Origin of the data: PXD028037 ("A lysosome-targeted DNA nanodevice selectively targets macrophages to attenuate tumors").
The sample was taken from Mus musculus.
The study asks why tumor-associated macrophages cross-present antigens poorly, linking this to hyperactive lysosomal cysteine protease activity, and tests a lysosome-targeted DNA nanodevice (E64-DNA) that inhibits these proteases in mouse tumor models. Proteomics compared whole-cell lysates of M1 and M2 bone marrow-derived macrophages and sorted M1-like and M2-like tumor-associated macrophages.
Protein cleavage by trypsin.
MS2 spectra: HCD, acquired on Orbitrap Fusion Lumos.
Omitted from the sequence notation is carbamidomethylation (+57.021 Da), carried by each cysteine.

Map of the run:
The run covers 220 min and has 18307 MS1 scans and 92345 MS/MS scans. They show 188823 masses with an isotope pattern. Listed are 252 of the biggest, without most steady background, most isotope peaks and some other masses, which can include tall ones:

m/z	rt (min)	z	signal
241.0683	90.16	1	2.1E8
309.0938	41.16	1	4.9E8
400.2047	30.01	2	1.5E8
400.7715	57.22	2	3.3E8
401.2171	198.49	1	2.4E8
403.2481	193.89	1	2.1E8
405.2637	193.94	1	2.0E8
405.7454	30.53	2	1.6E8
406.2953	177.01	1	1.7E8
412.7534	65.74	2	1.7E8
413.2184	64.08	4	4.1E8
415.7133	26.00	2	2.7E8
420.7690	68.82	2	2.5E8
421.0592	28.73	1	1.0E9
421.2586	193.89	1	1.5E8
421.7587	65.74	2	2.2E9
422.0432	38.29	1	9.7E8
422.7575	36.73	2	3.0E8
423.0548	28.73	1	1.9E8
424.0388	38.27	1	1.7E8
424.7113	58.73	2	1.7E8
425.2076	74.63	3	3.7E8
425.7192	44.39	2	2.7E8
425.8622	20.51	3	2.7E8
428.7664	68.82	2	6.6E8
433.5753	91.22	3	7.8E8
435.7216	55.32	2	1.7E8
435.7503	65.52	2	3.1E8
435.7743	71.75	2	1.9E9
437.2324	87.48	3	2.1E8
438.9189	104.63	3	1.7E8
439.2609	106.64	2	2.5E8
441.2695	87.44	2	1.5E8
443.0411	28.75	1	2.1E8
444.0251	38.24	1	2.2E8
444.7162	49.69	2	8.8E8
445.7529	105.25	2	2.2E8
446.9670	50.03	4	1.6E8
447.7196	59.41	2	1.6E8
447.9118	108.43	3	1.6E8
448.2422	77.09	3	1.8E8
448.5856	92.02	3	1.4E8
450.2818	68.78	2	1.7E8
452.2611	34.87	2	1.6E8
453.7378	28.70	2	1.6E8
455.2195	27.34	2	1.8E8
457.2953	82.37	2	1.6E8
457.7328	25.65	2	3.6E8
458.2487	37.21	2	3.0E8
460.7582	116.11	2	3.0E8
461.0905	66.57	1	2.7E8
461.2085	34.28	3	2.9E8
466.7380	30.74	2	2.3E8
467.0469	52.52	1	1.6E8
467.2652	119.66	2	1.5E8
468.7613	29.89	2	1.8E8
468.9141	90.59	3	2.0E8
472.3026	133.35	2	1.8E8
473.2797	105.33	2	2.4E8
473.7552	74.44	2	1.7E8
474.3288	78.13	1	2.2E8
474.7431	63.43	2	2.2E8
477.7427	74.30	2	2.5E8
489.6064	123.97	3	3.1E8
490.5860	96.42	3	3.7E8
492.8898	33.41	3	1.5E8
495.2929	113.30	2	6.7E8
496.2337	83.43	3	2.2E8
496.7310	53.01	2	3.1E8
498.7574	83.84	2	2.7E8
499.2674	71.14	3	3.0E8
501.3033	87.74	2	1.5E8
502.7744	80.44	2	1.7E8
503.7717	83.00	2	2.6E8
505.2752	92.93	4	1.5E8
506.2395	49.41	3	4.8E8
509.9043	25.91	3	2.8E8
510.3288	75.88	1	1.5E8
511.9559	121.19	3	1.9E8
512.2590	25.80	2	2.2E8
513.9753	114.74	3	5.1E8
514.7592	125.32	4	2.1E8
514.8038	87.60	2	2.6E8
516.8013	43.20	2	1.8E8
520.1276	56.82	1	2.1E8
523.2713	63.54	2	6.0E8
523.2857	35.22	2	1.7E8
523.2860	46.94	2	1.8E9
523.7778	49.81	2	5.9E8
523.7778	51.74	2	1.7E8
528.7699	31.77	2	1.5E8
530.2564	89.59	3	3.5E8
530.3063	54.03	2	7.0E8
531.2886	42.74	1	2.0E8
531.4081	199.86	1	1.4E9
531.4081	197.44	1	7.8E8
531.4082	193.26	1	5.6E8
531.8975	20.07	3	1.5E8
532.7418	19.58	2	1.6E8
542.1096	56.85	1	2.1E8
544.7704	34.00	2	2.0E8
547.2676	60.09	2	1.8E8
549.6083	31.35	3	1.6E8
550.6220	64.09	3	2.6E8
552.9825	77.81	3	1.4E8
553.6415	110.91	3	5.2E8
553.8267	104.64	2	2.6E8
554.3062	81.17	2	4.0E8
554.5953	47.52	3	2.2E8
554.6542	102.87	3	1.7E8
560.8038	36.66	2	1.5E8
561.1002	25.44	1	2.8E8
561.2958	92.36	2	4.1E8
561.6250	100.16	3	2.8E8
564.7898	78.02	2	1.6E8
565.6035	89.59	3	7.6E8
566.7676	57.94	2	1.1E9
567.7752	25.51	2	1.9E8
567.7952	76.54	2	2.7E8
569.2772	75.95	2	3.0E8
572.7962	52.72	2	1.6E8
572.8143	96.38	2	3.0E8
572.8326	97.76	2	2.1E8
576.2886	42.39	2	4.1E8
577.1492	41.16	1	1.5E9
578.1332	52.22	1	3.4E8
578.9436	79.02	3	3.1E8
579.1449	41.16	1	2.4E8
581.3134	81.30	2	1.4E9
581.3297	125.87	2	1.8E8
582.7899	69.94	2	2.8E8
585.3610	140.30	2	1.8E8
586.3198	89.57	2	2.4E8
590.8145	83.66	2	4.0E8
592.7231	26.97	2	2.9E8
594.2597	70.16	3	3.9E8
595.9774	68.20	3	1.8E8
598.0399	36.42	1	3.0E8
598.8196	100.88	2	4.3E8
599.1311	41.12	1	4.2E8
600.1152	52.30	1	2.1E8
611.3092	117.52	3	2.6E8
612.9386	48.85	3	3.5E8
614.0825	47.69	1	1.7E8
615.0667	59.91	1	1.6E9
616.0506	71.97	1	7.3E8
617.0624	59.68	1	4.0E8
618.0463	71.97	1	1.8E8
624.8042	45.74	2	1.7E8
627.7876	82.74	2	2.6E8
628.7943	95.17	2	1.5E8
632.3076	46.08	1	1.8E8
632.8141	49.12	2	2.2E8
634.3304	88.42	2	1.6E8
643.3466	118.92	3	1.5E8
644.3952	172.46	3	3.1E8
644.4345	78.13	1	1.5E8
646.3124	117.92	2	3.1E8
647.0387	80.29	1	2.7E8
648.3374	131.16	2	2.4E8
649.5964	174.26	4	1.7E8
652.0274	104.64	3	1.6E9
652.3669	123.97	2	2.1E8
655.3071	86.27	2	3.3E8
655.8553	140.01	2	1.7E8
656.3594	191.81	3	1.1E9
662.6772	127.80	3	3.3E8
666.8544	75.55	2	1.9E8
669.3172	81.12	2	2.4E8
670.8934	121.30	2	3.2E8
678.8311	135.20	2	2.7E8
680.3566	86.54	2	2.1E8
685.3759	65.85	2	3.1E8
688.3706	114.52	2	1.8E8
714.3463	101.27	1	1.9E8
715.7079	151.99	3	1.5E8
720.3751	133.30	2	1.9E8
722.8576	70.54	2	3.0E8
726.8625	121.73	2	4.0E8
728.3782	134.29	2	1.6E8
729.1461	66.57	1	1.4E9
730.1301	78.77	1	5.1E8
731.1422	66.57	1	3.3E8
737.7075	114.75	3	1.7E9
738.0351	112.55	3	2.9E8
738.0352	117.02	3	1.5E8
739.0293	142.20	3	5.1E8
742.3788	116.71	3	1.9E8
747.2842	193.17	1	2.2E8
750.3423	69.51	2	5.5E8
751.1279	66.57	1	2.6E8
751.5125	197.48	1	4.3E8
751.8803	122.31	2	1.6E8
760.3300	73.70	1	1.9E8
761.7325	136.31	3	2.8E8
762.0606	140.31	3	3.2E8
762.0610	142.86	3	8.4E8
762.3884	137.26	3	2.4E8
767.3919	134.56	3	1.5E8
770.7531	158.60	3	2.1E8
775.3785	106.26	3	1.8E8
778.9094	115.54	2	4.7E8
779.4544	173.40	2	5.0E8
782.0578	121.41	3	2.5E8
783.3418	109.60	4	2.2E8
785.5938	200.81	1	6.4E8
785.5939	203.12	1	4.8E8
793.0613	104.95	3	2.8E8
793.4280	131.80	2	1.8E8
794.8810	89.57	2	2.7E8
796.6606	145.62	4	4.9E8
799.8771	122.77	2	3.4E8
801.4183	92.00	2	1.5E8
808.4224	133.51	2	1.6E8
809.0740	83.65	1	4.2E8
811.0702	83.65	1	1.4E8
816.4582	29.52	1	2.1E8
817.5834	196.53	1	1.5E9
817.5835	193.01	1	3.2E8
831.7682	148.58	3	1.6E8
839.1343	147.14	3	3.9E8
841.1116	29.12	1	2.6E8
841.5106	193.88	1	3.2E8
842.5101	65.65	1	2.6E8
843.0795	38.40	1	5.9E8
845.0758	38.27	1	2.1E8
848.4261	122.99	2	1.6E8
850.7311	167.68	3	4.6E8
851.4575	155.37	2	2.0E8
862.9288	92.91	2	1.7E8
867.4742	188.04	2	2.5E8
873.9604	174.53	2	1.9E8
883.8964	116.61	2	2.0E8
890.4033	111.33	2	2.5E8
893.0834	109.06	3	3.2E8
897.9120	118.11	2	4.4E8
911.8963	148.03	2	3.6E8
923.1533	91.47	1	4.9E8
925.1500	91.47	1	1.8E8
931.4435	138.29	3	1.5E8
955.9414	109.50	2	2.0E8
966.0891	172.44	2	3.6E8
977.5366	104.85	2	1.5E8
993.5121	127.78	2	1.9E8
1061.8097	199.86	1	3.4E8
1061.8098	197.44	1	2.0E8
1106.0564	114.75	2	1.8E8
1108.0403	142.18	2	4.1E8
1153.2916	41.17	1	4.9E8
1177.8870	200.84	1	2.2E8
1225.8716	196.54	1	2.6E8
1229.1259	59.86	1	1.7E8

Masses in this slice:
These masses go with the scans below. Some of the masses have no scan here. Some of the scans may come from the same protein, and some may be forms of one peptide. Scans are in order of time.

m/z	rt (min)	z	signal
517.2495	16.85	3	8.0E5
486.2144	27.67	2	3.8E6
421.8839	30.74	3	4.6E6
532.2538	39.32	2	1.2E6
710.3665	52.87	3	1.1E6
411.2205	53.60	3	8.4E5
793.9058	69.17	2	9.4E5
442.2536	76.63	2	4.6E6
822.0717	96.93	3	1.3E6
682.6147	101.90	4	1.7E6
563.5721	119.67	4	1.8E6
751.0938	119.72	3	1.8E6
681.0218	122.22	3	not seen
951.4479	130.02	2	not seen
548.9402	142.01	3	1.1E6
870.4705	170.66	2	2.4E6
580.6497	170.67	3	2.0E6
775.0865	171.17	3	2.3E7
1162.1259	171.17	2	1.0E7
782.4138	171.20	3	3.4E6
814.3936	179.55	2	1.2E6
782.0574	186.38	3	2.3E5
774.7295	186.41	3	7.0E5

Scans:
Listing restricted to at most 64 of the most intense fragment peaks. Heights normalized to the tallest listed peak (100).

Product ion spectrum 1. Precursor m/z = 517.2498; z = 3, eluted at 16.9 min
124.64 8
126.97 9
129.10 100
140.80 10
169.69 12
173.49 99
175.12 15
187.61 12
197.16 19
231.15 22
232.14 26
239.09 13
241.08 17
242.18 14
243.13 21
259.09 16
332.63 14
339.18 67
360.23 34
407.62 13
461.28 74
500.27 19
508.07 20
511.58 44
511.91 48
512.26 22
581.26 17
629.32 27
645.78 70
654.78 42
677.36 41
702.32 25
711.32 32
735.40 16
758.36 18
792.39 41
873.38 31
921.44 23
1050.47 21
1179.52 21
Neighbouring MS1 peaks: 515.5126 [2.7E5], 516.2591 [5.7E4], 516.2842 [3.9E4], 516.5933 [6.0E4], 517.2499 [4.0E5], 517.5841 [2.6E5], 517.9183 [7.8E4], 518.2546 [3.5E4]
Peak assignments: 175.12 is y(1) +R | 232.14 is y(2) +G | 360.23 is y(3) +K | 461.28 is y(4) +T | 231.15 is y(4)²⁺ | 677.36 is y(6) +SE | 339.18 is y(6)²⁺ | 792.39 is y(7) +D | 1050.47 is y(9) +EE | 1179.52 is y(10) +E | 654.78 is y(11)²⁺ +E | 711.32 is y(12)²⁺ +L | 242.18 is b(2) +KL | 500.27 is b(4) +EE | 629.32 is b(5) +E | 758.36 is b(6) +E | 873.38 is b(7) +D | 581.26 is y(10)-H2O²⁺ | 645.78 is y(11)-H2O²⁺ | 702.32 is y(12)-H2O²⁺ | 511.58 is precursor-NH3³⁺ | 241.08 is internal EE-H2O | 243.13 is internal LE | 259.09 is internal EE | 511.91 is precursor-NH3³⁺+i
Rank 1: KLEEEEDSETKGR
Probability correct: 99%
Protein: Vacuolar protein sorting-associated protein 33B (Vps33b, P59016)

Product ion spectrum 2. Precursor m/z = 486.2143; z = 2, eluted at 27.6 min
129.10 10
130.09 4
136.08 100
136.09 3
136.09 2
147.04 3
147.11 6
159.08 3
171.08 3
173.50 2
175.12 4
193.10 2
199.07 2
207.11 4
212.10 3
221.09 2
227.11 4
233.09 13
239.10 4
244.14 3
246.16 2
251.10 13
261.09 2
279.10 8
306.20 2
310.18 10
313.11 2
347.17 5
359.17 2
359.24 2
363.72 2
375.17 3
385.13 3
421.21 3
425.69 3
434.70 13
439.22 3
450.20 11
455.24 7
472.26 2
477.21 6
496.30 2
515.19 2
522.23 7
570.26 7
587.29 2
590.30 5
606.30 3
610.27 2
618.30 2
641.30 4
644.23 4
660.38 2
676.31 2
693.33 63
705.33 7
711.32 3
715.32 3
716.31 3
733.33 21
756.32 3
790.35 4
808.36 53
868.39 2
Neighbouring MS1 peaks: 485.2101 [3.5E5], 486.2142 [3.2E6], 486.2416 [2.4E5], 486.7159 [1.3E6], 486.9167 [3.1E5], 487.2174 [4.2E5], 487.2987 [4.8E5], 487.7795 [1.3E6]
Peak assignments: 239.10 is y(2) +YG | 450.20 is y(5) +PGG | 606.30 is y(6) +R | 693.33 is y(7) +S | 347.17 is y(7)²⁺ | 808.36 is y(8) +D | 279.10 is b(2) +YD | 522.23 is b(4) +SR | 676.31 is b(6) +PG | 733.33 is b(7) +G | 221.09 is y(2)-H2O | 790.35 is y(8)-H2O | 261.09 is b(2)-H2O | 715.32 is b(7)-H2O | 716.31 is b(7)-NH3 | 251.10 is a(2) | 705.33 is a(7) | 477.21 is precursor-H2O²⁺ | 212.10 is internal PGG | 244.14 is internal SR | 359.17 is internal DSR | 375.17 is internal PGGY | 136.08 is imm. Y
Rank 1: YDSRPGGYG
Probability correct: 99%
Protein: RNA-binding protein 3 (Rbm3, O89086)

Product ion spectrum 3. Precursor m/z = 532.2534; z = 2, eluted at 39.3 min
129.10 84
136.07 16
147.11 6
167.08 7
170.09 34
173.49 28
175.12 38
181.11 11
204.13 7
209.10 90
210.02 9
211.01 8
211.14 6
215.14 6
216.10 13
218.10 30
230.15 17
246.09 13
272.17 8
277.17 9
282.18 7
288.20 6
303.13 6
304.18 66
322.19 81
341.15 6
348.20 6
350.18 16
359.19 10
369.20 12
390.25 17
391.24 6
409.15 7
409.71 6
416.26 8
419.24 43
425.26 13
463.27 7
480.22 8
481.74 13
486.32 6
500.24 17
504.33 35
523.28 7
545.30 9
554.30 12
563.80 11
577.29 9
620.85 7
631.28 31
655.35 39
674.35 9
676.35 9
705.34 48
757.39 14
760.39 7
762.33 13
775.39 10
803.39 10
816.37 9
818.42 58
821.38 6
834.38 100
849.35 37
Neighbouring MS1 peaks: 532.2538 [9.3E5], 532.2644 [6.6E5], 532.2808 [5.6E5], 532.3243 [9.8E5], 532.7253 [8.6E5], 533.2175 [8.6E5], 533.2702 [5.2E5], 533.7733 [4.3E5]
Peak assignments: 175.12 is y(1) +R | 288.20 is y(2) +L | 425.26 is y(3) +H | 554.30 is y(4) +E | 655.35 is y(5) +T | 818.42 is y(6) +Y | 409.71 is y(6)²⁺ | 246.09 is b(2) +NM | 409.15 is b(3) +Y | 218.10 is a(2) | 136.07 is imm. Y
Rank 1: NMYTEHLR
Probability correct: 99%
Protein: Epididymis-specific alpha-mannosidase (Man2b2, O54782)

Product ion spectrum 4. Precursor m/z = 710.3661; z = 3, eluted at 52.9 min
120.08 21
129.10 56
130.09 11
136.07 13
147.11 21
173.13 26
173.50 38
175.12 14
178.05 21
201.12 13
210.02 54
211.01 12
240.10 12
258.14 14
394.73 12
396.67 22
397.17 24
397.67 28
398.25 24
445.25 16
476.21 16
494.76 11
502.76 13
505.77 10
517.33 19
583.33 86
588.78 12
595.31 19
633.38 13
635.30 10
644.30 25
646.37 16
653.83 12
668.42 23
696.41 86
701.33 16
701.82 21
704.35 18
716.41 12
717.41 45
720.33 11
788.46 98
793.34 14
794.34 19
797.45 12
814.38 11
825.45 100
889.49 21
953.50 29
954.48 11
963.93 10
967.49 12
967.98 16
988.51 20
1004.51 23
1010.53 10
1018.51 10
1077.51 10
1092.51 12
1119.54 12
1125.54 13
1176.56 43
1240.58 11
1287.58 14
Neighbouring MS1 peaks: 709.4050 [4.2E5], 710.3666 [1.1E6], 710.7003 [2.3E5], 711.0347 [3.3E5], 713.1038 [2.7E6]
Peak assignments: 147.11 is y(1) +K | 517.33 is y(4) +KLE | 646.37 is y(5) +E | 717.41 is y(6) +A | 889.49 is y(8) +TA | 445.25 is y(8)²⁺ | 1004.51 is y(9) +D | 502.76 is y(9)²⁺ | 1119.54 is y(10) +D | 1176.56 is y(11) +G | 588.78 is y(11)²⁺ | 398.25 is b(3) +RLQ | 583.33 is b(5) +GQ | 696.41 is b(6) +L | 825.45 is b(7) +E | 953.50 is b(8) +Q | 1010.53 is b(9) +G | 505.77 is b(9)²⁺ | 1125.54 is b(10) +D | 1240.58 is b(11) +D | 129.10 is y(1)-H2O | 130.09 is y(1)-NH3 | 258.14 is y(2)-H2O | 644.30 is y(12)-NH3²⁺ | 668.42 is a(6) | 797.45 is a(7)
Rank 1: RLQGQLEQGDDTAAEKLEK
Probability correct: 99%
Protein: ATP-binding cassette sub-family F member 1 (Abcf1, Q6P542)

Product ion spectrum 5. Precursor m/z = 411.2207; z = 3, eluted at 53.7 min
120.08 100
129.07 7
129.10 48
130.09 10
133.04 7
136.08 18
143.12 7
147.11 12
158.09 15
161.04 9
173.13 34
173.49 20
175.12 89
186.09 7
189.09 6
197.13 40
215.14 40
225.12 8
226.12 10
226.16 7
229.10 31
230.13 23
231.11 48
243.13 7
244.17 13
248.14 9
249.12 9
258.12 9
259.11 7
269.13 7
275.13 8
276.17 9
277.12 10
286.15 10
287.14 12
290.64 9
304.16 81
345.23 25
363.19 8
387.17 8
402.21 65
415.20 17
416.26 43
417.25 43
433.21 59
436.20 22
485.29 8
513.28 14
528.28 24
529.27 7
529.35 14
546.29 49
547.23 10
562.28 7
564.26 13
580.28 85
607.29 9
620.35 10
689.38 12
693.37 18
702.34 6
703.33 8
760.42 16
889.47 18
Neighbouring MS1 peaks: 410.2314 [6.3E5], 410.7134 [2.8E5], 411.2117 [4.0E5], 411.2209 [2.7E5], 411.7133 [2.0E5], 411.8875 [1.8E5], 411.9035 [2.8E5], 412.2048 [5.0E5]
Peak assignments: 175.12 is y(1) +R | 345.23 is y(3) +GL | 416.26 is y(4) +A | 529.35 is y(5) +L | 689.38 is y(6) +C | 760.42 is y(7) +A | 889.47 is y(8) +E | 529.27 is b(10)²⁺ | 158.09 is y(1)-NH3 | 133.04 is imm. C(cam)
Rank 1: VDKEACLAGLR
Probability correct: 99%
Protein: Geranylgeranyl transferase type-1 subunit beta (Pggt1b, Q8BUY9)

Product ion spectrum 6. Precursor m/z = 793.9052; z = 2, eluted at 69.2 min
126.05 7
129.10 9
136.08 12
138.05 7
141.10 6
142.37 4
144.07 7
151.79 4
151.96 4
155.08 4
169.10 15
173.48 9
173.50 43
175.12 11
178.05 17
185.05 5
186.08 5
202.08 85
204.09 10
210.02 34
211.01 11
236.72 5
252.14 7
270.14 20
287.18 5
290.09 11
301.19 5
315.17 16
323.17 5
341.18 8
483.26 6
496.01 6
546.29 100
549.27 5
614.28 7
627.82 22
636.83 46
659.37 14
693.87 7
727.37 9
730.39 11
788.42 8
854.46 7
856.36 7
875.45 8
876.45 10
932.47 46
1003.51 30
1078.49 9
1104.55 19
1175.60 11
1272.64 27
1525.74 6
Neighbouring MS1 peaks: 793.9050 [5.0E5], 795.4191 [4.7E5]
Peak assignments: 546.29 is y(6) | 659.37 is y(7) +I | 788.42 is y(8) +E | 875.45 is y(9) +S | 932.47 is y(10) +G | 1003.51 is y(11) +A | 1104.55 is y(12) +T | 1175.60 is y(13) +A | 1272.64 is y(14) +P | 636.83 is y(14)²⁺ | 202.08 is b(2) +SN | 315.17 is b(3) +L | 483.26 is b(5) +PA | 129.10 is y(1)-H2O | 627.82 is y(14)-H2O²⁺ | 185.05 is b(2)-NH3 | 287.18 is a(3) | 141.10 is internal PA-CO | 155.08 is internal PG | 169.10 is internal PA | 252.14 is internal PAT-H2O | 270.14 is internal PAT | 341.18 is internal PATA
Rank 1: SNLPATAGSEIPGGSTK
Probability correct: 99%
Protein: Tight junction protein 2 (Tjp2, Q9Z0U1)

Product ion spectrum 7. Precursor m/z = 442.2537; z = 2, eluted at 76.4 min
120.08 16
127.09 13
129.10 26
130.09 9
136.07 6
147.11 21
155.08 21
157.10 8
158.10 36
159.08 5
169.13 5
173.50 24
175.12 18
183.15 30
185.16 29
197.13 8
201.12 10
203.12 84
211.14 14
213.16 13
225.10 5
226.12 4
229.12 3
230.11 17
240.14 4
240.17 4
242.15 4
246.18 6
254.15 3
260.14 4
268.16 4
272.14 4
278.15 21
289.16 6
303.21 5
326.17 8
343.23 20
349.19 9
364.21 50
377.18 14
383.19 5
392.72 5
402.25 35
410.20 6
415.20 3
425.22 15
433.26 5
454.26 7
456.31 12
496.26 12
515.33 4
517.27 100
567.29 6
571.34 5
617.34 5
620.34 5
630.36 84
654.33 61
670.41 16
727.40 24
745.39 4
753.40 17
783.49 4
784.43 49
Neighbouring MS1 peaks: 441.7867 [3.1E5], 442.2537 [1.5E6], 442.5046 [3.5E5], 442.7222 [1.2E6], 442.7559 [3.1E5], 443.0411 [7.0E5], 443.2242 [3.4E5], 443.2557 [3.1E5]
Peak assignments: 175.12 is y(1) +R | 289.16 is y(2) +N | 402.25 is y(3) +L | 517.27 is y(4) +D | 630.36 is y(5) +L | 727.40 is y(6) +P | 364.21 is y(6)²⁺ | 784.43 is y(7) +G | 392.72 is y(7)²⁺ | 157.10 is b(2) +VG | 254.15 is b(3) +P | 272.14 is y(2)-NH3 | 129.10 is a(2) | 268.16 is internal GPL | 326.17 is internal PLD | 383.19 is internal GPLD
Rank 1: VGPLDLNR
Probability correct: 99%
Protein: Epididymis-specific alpha-mannosidase (Man2b2, O54782)
Looks chimeric with: MVSAAFMK/2 at m/z 442.72, with 147.11 is y(1) | 278.15 is y(2) | 425.22 is y(3) | 496.26 is y(4) | 567.29 is y(5) | 654.33 is y(6) | 753.40 is y(7)

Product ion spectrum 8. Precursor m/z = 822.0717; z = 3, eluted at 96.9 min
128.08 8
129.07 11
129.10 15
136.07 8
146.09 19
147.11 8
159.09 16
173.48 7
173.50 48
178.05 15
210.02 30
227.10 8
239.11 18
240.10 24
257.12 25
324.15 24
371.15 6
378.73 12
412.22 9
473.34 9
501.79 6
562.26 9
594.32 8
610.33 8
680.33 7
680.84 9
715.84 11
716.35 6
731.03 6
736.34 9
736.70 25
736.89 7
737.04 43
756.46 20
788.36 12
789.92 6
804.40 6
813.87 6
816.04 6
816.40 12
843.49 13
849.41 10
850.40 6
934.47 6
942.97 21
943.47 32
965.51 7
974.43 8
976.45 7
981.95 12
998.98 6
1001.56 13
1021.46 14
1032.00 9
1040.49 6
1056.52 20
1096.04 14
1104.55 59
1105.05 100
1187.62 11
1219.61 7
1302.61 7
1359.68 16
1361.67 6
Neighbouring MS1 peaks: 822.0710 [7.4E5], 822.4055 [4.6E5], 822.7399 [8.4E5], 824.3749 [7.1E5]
Peak assignments: 147.11 is y(1) +K | 473.34 is y(4) +KVV | 756.46 is y(7) +PAD | 378.73 is y(7)²⁺ | 843.49 is y(8) +S | 1001.56 is y(10) +GT | 1187.62 is y(12) +GE | 594.32 is y(12)²⁺ | 1359.68 is y(14) +GD | 680.33 is y(14)²⁺ | 736.89 is y(15)²⁺ +I | 942.97 is y(18)²⁺ +PEW | 1104.55 is y(21)²⁺ +PPE | 736.70 is y(21)³⁺ | 257.12 is b(2) +QQ | 129.10 is y(1)-H2O | 934.47 is y(18)-NH3²⁺ | 998.98 is y(19)-NH3²⁺ | 1096.04 is y(21)-NH3²⁺ | 239.11 is b(2)-H2O | 240.10 is b(2)-NH3 | 562.26 is b(5)-H2O | 788.36 is b(7)-H2O | 974.43 is b(8)-H2O | 816.40 is precursor-NH3³⁺ | 324.15 is internal PPE | 371.15 is internal SPAD | 412.22 is internal PADK | 159.09 is imm. W | 737.04 is y(21)³⁺+i | 943.47 is y(18)²⁺+i | 1105.05 is y(21)²⁺+i
Rank 1: QQPPEPEWIGDGEGTSPADKVVK
Probability correct: 90%
Protein: ATP-binding cassette sub-family F member 1 (Abcf1, Q6P542)

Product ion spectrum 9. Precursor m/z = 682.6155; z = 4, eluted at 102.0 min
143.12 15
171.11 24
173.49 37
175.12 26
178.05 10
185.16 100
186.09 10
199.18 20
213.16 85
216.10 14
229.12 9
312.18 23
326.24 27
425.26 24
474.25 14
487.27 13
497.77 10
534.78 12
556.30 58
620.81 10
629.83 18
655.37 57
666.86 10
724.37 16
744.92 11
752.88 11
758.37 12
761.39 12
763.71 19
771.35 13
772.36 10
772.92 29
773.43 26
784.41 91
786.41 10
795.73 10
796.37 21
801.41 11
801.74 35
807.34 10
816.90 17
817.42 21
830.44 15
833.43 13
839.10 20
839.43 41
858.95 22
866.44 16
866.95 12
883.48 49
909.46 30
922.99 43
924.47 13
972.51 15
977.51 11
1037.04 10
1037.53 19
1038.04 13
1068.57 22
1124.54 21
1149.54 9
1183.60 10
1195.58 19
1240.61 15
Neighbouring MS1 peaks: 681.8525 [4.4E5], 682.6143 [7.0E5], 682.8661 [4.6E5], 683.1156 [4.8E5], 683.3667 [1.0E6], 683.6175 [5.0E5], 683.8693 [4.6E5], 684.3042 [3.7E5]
Peak assignments: 175.12 is y(1) +R | 312.18 is y(2) +H | 425.26 is y(3) +L | 556.30 is y(4) +M | 655.37 is y(5) +V | 784.41 is y(6) +E | 883.48 is y(7) +V | 1068.57 is y(9) +GQ | 534.78 is y(9)²⁺ | 1183.60 is y(10) +N(+0.98) | 1240.61 is y(11) +G | 620.81 is y(11)²⁺ | 763.71 is y(21)³⁺ | 801.41 is y(22)³⁺ +L | 839.10 is y(23)³⁺ +L | 213.16 is b(2) +LV | 326.24 is b(3) +L | 772.92 is b(15)²⁺ | 830.44 is b(16)²⁺ +N(+0.98) | 858.95 is b(17)²⁺ +G | 922.99 is b(18)²⁺ +Q | 972.51 is b(19)²⁺ +V | 1037.04 is b(20)²⁺ +E | 497.77 is y(8)-NH3²⁺ | 185.16 is a(2) | 186.09 is internal QG | 216.10 is internal SQ | 229.12 is internal VE | 839.43 is y(23)³⁺+i
Rank 1: LVLLAERPHGVSSQGN(+0.98)GQVEVMLHR
Probability correct: 98%
Protein: Epididymis-specific alpha-mannosidase (Man2b2, O54782)

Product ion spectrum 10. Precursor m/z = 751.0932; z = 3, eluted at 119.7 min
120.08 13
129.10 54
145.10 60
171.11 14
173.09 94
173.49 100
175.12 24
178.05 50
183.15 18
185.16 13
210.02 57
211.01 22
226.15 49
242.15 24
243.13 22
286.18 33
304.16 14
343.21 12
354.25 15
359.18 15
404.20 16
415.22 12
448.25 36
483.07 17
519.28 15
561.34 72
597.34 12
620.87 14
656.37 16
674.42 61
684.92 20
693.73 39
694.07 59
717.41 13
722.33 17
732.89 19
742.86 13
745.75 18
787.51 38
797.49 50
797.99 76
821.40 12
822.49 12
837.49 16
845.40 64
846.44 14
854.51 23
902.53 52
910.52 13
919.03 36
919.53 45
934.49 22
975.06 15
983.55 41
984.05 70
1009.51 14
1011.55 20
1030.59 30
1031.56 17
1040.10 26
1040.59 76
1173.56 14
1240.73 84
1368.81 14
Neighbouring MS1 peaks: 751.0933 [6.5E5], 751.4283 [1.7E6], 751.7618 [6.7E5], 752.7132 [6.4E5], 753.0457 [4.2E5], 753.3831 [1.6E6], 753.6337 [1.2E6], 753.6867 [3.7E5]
Peak assignments: 175.12 is y(1) +R | 448.25 is y(4) +SSV | 561.34 is y(5) +L | 674.42 is y(6) +L | 787.51 is y(7) +L | 902.53 is y(8) +D | 1030.59 is y(9) +Q | 1240.73 is y(11) +PI | 620.87 is y(11)²⁺ | 1368.81 is y(12) +K | 684.92 is y(12)²⁺ | 797.49 is y(14)²⁺ +PK | 854.51 is y(15)²⁺ +N | 919.03 is y(16)²⁺ +E | 983.55 is y(17)²⁺ +E | 1040.10 is y(18)²⁺ +L | 693.73 is y(18)³⁺ | 717.41 is y(19)³⁺ +A | 173.09 is b(2) +TA | 286.18 is b(3) +L | 415.22 is b(4) +E | 1011.55 is b(9) | 732.89 is b(13)²⁺ | 343.21 is y(3)-H2O | 910.52 is y(16)-NH3²⁺ | 145.10 is a(2) | 226.15 is internal PK | 242.15 is internal IQ | 243.13 is internal LE | 354.25 is internal PKK | 694.07 is y(18)³⁺+i | 797.99 is y(14)²⁺+i | 919.53 is y(16)²⁺+i | 984.05 is y(17)²⁺+i
Rank 1: TALEENPKKPIQDLLLSSVR
Probability correct: 99%
Protein: Phosducin-like protein 3 (Pdcl3, Q8BVF2)

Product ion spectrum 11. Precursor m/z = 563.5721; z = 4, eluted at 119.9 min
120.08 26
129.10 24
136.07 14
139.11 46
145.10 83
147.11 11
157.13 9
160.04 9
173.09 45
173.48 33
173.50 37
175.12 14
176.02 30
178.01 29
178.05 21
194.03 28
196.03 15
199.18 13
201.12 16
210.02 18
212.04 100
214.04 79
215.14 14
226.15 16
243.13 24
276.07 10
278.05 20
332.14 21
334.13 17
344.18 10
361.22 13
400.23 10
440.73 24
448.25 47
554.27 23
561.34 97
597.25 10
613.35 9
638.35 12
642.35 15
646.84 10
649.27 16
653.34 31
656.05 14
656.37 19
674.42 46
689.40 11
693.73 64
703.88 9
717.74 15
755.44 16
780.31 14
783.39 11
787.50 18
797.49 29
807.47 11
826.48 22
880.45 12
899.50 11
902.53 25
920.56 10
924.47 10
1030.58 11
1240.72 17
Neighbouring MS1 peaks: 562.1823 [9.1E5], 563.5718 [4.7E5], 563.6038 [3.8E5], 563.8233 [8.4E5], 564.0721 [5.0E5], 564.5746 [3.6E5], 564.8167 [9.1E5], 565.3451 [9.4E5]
The same neutral mass as scan 10, at another charge and at about the same time. Recurring here: that scan's y(5), y(6), y(7), y(8), y(9), y(11), y(14)²⁺ and y(18)³⁺.
Peak assignments: 175.12 is y(1) +R | 361.22 is y(3) +SV | 448.25 is y(4) +S | 561.34 is y(5) +L | 674.42 is y(6) +L | 787.50 is y(7) +L | 902.53 is y(8) +D | 1030.58 is y(9) +Q | 1240.72 is y(11) +PI | 797.49 is y(14)²⁺ +PKK | 693.73 is y(18)³⁺ | 173.09 is b(2) +TA | 145.10 is a(2)
Rank 1: TALEENPKKPIQDLLLSSVR
Probability correct: 99%
Protein: Phosducin-like protein 3 (Pdcl3, Q8BVF2)

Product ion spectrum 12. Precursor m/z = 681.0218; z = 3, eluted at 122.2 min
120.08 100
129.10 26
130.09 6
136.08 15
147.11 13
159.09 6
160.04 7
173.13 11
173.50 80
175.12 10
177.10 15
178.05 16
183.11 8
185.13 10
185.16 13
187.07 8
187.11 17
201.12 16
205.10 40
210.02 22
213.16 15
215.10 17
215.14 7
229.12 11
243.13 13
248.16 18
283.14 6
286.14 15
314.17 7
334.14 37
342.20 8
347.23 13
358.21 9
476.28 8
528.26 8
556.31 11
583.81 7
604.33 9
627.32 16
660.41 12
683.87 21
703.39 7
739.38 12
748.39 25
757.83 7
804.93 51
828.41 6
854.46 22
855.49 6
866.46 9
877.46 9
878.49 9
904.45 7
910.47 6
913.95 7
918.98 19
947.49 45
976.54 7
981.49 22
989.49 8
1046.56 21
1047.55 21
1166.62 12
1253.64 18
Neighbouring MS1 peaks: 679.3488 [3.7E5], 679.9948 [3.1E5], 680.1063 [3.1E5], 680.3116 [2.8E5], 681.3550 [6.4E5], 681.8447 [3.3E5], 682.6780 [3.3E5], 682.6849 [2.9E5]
Peak assignments: 147.11 is y(1) +K | 248.16 is y(2) +T | 347.23 is y(3) +V | 476.28 is y(4) +E | 604.33 is y(5) +Q | 703.39 is y(6) +V | 866.46 is y(7) +Y | 981.49 is y(8) +D | 1166.62 is y(10) +GK | 583.81 is y(10)²⁺ | 1253.64 is y(11) +S | 627.32 is y(11)²⁺ | 683.87 is y(12)²⁺ +I | 748.39 is y(13)²⁺ +E | 804.93 is y(14)²⁺ +L | 854.46 is y(15)²⁺ +V | 918.98 is y(16)²⁺ +E | 947.49 is y(17)²⁺ +G | 205.10 is b(2) +FG | 334.14 is b(3) +E | 129.10 is y(1)-H2O | 130.09 is y(1)-NH3 | 739.38 is y(13)-H2O²⁺ | 910.47 is y(16)-NH3²⁺ | 177.10 is a(2) | 173.13 is internal IS-CO | 183.11 is internal IS-H2O | 185.16 is internal VL-CO | 187.07 is internal GE | 201.12 is internal IS | 213.16 is internal VL | 215.14 is internal LE-CO | 229.12 is internal EV | 243.13 is internal LE | 286.14 is internal GEV | 342.20 is internal EVL | 120.08 is imm. F | 136.08 is imm. Y
Rank 1: FGEVLEISGKDYVQEVTK
Probability correct: 99%
Protein: Phosducin-like protein 3 (Pdcl3, Q8BVF2)

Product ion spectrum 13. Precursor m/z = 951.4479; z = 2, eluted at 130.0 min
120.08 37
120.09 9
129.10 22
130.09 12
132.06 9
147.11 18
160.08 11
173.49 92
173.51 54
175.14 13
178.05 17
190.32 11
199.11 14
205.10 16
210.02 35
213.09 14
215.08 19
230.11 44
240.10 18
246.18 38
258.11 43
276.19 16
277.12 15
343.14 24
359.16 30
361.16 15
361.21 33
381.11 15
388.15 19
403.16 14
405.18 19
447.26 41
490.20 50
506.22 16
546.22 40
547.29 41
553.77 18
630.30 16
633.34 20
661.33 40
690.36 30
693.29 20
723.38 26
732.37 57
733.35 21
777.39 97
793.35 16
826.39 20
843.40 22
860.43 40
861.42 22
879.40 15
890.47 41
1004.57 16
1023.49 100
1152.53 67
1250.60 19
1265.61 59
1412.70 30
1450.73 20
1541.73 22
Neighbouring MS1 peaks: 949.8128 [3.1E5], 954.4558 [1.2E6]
Peak assignments: 147.11 is y(1) +K | 246.18 is y(2) +V | 361.21 is y(3) +D | 547.29 is y(4) +W | 661.33 is y(5) +N | 732.37 is y(6) +A | 860.43 is y(7) +Q | 1023.49 is y(8) +Y | 1152.53 is y(9) +E | 1265.61 is y(10) +L | 1412.70 is y(11) +F | 1541.73 is y(12) +E | 361.16 is b(3) +MTQ | 490.20 is b(4) +E | 129.10 is y(1)-H2O | 130.09 is y(1)-NH3 | 843.40 is y(7)-NH3 | 826.39 is y(13)-H2O²⁺ | 215.08 is b(2)-H2O | 343.14 is b(3)-H2O | 205.10 is a(2) | 230.11 is internal TQ | 240.10 is internal QE-H2O | 258.11 is internal QE | 405.18 is internal QEF | 506.22 is internal TQEF | 120.08 is imm. F
Rank 1: MTQEFLEYQANWDVK
Probability correct: 90%
Protein: Epididymis-specific alpha-mannosidase (Man2b2, O54782)

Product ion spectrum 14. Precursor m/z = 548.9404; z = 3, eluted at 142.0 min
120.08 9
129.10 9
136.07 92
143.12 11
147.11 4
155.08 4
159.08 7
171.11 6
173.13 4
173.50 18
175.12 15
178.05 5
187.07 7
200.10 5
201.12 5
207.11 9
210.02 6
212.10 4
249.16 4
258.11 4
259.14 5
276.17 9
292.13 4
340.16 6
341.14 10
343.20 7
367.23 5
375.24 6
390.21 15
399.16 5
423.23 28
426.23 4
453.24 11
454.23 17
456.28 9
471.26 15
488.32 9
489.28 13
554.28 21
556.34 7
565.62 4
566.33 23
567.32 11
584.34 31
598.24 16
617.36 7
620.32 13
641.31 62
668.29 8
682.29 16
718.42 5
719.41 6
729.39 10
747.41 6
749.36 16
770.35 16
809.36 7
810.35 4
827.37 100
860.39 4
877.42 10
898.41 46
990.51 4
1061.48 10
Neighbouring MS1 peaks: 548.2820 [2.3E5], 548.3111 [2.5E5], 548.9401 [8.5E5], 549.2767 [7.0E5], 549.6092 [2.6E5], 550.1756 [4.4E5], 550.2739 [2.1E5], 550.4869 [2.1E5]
Peak assignments: 175.12 is y(1) +R | 276.17 is y(2) +T | 423.23 is y(3) +F | 554.28 is y(4) +M | 641.31 is y(5) +S | 770.35 is y(6) +E | 827.37 is y(7) +G | 898.41 is y(8) +A | 1061.48 is y(9) +Y | 200.10 is b(2) +QA | 471.26 is b(5) +SAL | 584.34 is b(6) +L | 747.41 is b(7) +Y | 809.36 is y(7)-H2O | 810.35 is y(7)-NH3 | 340.16 is b(4)-H2O | 341.14 is b(4)-NH3 | 453.24 is b(5)-H2O | 454.23 is b(5)-NH3 | 566.33 is b(6)-H2O | 567.32 is b(6)-NH3 | 729.39 is b(7)-H2O | 259.14 is a(3) | 556.34 is a(6) | 719.41 is a(7) | 159.08 is internal AS | 187.07 is internal GE | 258.11 is internal AGE | 292.13 is internal YAG | 343.20 is internal ASAL | 120.08 is imm. F | 136.07 is imm. Y
Rank 1: QASALLYAGESMFTR
Probability correct: 99%
Protein: Epididymis-specific alpha-mannosidase (Man2b2, O54782)

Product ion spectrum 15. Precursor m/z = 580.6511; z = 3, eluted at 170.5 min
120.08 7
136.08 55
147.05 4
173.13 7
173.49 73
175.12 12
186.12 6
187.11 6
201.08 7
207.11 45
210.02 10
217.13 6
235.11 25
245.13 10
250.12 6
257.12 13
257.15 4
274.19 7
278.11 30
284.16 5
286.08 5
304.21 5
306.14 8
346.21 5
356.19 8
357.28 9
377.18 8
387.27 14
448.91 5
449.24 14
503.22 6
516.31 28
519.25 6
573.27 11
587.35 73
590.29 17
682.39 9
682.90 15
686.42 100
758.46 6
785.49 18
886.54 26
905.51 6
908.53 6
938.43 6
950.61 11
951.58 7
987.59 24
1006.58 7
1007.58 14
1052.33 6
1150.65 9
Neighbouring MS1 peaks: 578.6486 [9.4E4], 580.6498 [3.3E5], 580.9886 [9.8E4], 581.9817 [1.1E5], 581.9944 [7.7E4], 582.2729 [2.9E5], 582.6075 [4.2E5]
Peak assignments: 175.12 is y(1) +R | 274.19 is y(2) +V | 387.27 is y(3) +L | 516.31 is y(4) +E | 587.35 is y(5) +A | 686.42 is y(6) +V | 785.49 is y(7) +V | 886.54 is y(8) +T | 987.59 is y(9) +T | 1150.65 is y(10) +Y | 682.39 is y(12)²⁺ +NV | 235.11 is b(2) +AY | 306.14 is b(3) +A | 377.18 is b(4) +A | 590.29 is b(6) +NV | 573.27 is b(6)-NH3 | 938.43 is b(9)-NH3 | 207.11 is a(2) | 257.12 is internal AAN | 356.19 is internal AANV | 136.08 is imm. Y
Rank 1: AYAANVYTTVVAELVR
Probability correct: 99%
Protein: Epididymis-specific alpha-mannosidase (Man2b2, O54782)

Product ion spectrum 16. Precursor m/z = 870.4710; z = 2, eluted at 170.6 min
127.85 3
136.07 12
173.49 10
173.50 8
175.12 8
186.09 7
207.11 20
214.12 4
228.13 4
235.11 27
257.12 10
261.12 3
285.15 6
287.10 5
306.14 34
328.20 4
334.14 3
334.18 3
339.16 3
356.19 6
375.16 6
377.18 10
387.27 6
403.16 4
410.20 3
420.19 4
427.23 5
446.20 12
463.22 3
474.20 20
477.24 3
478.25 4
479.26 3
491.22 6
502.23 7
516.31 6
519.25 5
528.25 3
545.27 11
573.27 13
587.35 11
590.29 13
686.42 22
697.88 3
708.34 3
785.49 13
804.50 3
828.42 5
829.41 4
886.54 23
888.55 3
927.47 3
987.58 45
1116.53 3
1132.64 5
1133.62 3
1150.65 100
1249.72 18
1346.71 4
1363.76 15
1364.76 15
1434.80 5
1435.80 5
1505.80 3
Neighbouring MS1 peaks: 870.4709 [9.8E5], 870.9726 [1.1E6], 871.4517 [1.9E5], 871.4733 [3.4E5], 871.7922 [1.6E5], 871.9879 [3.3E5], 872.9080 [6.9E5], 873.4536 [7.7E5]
Same neutral mass as scan 15, at another charge and at about the same time. Shared peaks include that scan's y(3), y(4), y(5), y(6), y(7), y(8), y(9) and y(10).
Peak assignments: 175.12 is y(1) +R | 387.27 is y(3) +LV | 516.31 is y(4) +E | 587.35 is y(5) +A | 686.42 is y(6) +V | 785.49 is y(7) +V | 886.54 is y(8) +T | 987.58 is y(9) +T | 1150.65 is y(10) +Y | 1249.72 is y(11) +V | 1363.76 is y(12) +N | 1434.80 is y(13) +A | 235.11 is b(2) +AY | 306.14 is b(3) +A | 377.18 is b(4) +A | 491.22 is b(5) +N | 590.29 is b(6) +V | 1132.64 is y(10)-H2O | 1133.62 is y(10)-NH3 | 474.20 is b(5)-NH3 | 573.27 is b(6)-NH3 | 207.11 is a(2) | 186.09 is internal AN | 214.12 is internal NV | 257.12 is internal AAN | 285.15 is internal ANV | 356.19 is internal AANV | 420.19 is internal YAAN | 136.07 is imm. Y | 1364.76 is y(12)+i | 1435.80 is y(13)+i
Rank 1: AYAANVYTTVVAELVR
Probability correct: 99%
Protein: Epididymis-specific alpha-mannosidase (Man2b2, O54782)

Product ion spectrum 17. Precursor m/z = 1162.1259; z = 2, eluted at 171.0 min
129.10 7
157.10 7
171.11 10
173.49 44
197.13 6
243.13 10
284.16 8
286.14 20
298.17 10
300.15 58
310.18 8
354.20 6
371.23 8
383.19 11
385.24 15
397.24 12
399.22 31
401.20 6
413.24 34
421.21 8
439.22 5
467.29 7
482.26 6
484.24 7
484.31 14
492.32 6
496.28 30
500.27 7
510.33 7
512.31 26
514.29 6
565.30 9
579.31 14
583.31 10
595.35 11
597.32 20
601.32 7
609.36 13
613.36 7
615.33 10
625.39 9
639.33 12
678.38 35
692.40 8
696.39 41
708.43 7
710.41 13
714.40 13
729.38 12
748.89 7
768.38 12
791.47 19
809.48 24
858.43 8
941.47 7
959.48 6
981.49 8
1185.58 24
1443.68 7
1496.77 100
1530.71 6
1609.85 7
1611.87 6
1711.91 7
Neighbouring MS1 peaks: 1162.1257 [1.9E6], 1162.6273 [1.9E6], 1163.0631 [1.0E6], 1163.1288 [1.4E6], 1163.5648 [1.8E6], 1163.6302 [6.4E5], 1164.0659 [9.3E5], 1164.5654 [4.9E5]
Peak assignments: 310.18 is y(2) +YK | 439.22 is y(3) +E | 639.33 is y(5) +TV | 768.38 is y(6) +E | 981.49 is y(8) +NV | 1185.58 is y(10) +GF | 1496.77 is y(13) +PTI | 748.89 is y(13)²⁺ | 1609.85 is y(14) +I | 171.11 is b(2) +LG | 300.15 is b(3) +E | 413.24 is b(4) +I | 512.31 is b(5) +V | 613.36 is b(6) +T | 714.40 is b(7) +T | 129.10 is y(1)-H2O | 421.21 is y(3)-H2O | 595.35 is b(6)-H2O | 696.39 is b(7)-H2O | 809.48 is b(8)-H2O | 385.24 is a(4) | 484.31 is a(5) | 243.13 is internal EI | 399.22 is internal GEIV
Rank 1: LGEIVTTIPTIGFNVETVEYK
Probability correct: 99%
Protein: ADP-ribosylation factor 1 (Arf1, P84078) (or a close relative)

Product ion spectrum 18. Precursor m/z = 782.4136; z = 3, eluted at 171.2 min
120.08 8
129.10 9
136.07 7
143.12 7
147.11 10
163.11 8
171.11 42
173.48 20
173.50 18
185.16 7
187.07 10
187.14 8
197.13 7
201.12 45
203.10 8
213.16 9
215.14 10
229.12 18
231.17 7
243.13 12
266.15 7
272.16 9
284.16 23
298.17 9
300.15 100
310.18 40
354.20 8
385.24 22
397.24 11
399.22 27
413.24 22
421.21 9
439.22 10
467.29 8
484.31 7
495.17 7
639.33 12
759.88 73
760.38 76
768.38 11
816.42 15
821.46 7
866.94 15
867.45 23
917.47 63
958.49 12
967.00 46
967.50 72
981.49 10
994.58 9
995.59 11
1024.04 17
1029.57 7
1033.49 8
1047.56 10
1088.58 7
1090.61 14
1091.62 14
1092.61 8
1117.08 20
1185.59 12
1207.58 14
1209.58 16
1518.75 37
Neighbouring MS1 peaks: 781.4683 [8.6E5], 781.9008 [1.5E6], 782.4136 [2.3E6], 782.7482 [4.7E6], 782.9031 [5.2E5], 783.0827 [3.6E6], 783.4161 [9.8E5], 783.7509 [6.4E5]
Peak assignments: -
Rank 1: no reliable match

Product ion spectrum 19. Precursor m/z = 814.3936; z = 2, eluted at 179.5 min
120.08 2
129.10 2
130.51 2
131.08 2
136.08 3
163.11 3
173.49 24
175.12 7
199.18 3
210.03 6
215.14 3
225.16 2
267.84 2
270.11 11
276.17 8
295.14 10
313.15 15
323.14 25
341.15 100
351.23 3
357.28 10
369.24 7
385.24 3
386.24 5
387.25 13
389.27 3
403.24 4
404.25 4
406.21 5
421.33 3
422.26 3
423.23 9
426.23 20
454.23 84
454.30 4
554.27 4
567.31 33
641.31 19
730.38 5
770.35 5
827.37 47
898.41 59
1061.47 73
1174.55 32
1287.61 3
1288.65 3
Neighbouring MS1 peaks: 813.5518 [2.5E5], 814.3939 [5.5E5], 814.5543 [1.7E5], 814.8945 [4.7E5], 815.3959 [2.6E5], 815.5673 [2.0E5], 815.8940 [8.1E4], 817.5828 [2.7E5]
Against scan 14, the neutral mass is about 17.03 Da lighter. The peaks in common include scan 14's y(2), y(3), y(4), y(5), y(6), y(7), y(8) and y(9). Shifted by that mass: scan 14's b(5) to 454.23, b(6) to 567.31, b(7) to 730.38.
Peak assignments: 175.12 is y(1) +R | 276.17 is y(2) +T | 423.23 is y(3) +F | 554.27 is y(4) +M | 641.31 is y(5) +S | 770.35 is y(6) +E | 827.37 is y(7) +G | 898.41 is y(8) +A | 1061.47 is y(9) +Y | 1174.55 is y(10) +L | 270.11 is b(3) +(-17.03)-QAS | 341.15 is b(4) +A | 454.23 is b(5) +L | 567.31 is b(6) +L | 730.38 is b(7) +Y | 406.21 is y(3)-NH3 | 323.14 is b(4)-H2O | 313.15 is a(4) | 426.23 is a(5) | 120.08 is imm. F | 136.08 is imm. Y
Rank 1: (-17.03)-QASALLYAGESMFTR
Probability correct: 99%
Protein: Epididymis-specific alpha-mannosidase (Man2b2, O54782)

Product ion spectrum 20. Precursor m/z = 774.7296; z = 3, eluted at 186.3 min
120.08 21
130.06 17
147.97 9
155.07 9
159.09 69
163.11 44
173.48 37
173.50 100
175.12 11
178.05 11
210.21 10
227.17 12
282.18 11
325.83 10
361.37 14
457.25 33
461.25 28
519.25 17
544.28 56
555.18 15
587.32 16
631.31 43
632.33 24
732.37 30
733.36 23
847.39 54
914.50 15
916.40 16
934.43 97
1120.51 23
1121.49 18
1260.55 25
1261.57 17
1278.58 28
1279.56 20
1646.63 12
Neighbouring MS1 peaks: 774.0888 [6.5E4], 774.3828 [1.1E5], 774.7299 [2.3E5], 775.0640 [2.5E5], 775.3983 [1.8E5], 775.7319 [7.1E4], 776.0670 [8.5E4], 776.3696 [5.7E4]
Peak assignments: 175.12 is y(1) +R | 457.25 is y(5) | 544.28 is y(6) +S | 631.31 is y(7) +S | 732.37 is y(8) +T | 847.39 is y(9) +D | 934.43 is y(10) +S | 1120.51 is y(11) +W | 1278.58 is y(13) +GT | 519.25 is b(5) | 632.33 is b(6) +L | 916.40 is y(10)-H2O | 1260.55 is y(13)-H2O | 914.50 is b(9)-NH3 | 227.17 is internal LL | 120.08 is imm. F | 159.09 is imm. W
Rank 1: FSGNLLVSLLGTWSDTSSGGPAR
Probability correct: 99%
Protein: Protein transport protein Sec61 subunit alpha isoform 1 (Sec61a1, P61620)

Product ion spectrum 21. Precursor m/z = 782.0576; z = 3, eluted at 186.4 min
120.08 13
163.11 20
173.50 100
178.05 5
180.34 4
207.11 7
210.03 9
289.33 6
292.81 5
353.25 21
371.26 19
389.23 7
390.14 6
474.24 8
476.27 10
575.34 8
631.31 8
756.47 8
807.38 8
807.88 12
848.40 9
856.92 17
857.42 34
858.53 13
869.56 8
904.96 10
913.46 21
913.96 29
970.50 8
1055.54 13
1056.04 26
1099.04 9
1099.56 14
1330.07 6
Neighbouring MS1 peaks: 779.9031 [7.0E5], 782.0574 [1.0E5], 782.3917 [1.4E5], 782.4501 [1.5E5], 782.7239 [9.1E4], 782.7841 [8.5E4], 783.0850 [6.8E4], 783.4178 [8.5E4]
Peak assignments: 631.31 is y(7) | 807.38 is y(16)²⁺ | 856.92 is y(17)²⁺ +V | 913.46 is y(18)²⁺ +L | 1055.54 is y(21)²⁺ +GNL | 1099.04 is y(22)²⁺ +S | 848.40 is y(17)-NH3²⁺ | 207.11 is a(2) | 120.08 is imm. F | 807.88 is y(16)²⁺+i | 857.42 is y(17)²⁺+i | 913.96 is y(18)²⁺+i | 1056.04 is y(21)²⁺+i
Rank 1: FSGNLLVSLLGTWSDTSSGGPAR and a sodium ion in place of a proton (+21.982 Da), position not fixed by the fragments
Probability correct: 40%
Protein: Protein transport protein Sec61 subunit alpha isoform 1 (Sec61a1, P61620), if the peptide is right

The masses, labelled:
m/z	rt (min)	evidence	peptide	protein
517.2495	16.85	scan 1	KLEEEEDSETKGR	Vps33b
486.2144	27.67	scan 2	YDSRPGGYG	Rbm3
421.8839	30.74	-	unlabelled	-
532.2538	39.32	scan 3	NMYTEHLR	Man2b2
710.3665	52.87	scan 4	RLQGQLEQGDDTAAEKLEK	Abcf1
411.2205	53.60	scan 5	VDKEACLAGLR	Pggt1b
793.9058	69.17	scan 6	SNLPATAGSEIPGGSTK	Tjp2
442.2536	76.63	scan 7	VGPLDLNR	Man2b2
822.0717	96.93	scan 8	QQPPEPEWIGDGEGTSPADKVVK	Abcf1
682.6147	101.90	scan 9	LVLLAERPHGVSSQGN(+0.98)GQVEVMLHR	Man2b2
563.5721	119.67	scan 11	TALEENPKKPIQDLLLSSVR	Pdcl3
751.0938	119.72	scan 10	TALEENPKKPIQDLLLSSVR	Pdcl3
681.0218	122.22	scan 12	FGEVLEISGKDYVQEVTK	Pdcl3
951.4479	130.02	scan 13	MTQEFLEYQANWDVK	Man2b2
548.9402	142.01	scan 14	QASALLYAGESMFTR	Man2b2
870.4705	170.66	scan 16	AYAANVYTTVVAELVR	Man2b2
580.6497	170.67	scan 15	AYAANVYTTVVAELVR	Man2b2
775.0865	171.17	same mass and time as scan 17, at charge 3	LGEIVTTIPTIGFNVETVEYK	Arf1 (or a close relative)
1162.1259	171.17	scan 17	LGEIVTTIPTIGFNVETVEYK	Arf1 (or a close relative)
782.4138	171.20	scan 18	unlabelled	-
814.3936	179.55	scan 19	(-17.03)-QASALLYAGESMFTR	Man2b2
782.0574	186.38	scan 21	FSGNLLVSLLGTWSDTSSGGPAR with a sodium ion in place of a proton (+21.982 Da) (unlocalised) (only a guess)	Sec61a1, if the peptide is right
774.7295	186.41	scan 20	FSGNLLVSLLGTWSDTSSGGPAR	Sec61a1

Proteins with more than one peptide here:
- Scans 3, 7, 9, 13, 14, 15, 16 and 19: 6 peptides of Epididymis-specific alpha-mannosidase (Man2b2, O54782). These scans cover residues 51-66, 374-388, 433-440, 625-639, 716-723 and 781-805 of its 1018 residues.
- Scans 4 and 8: 2 peptides of ATP-binding cassette sub-family F member 1 (Abcf1, Q6P542). These scans cover residues 7-29 and 388-406 of its 837 residues.
- Scans 10, 11 and 12: 2 peptides of Phosducin-like protein 3 (Pdcl3, Q8BVF2). These scans cover residues 92-109 and 207-226 of its 240 residues.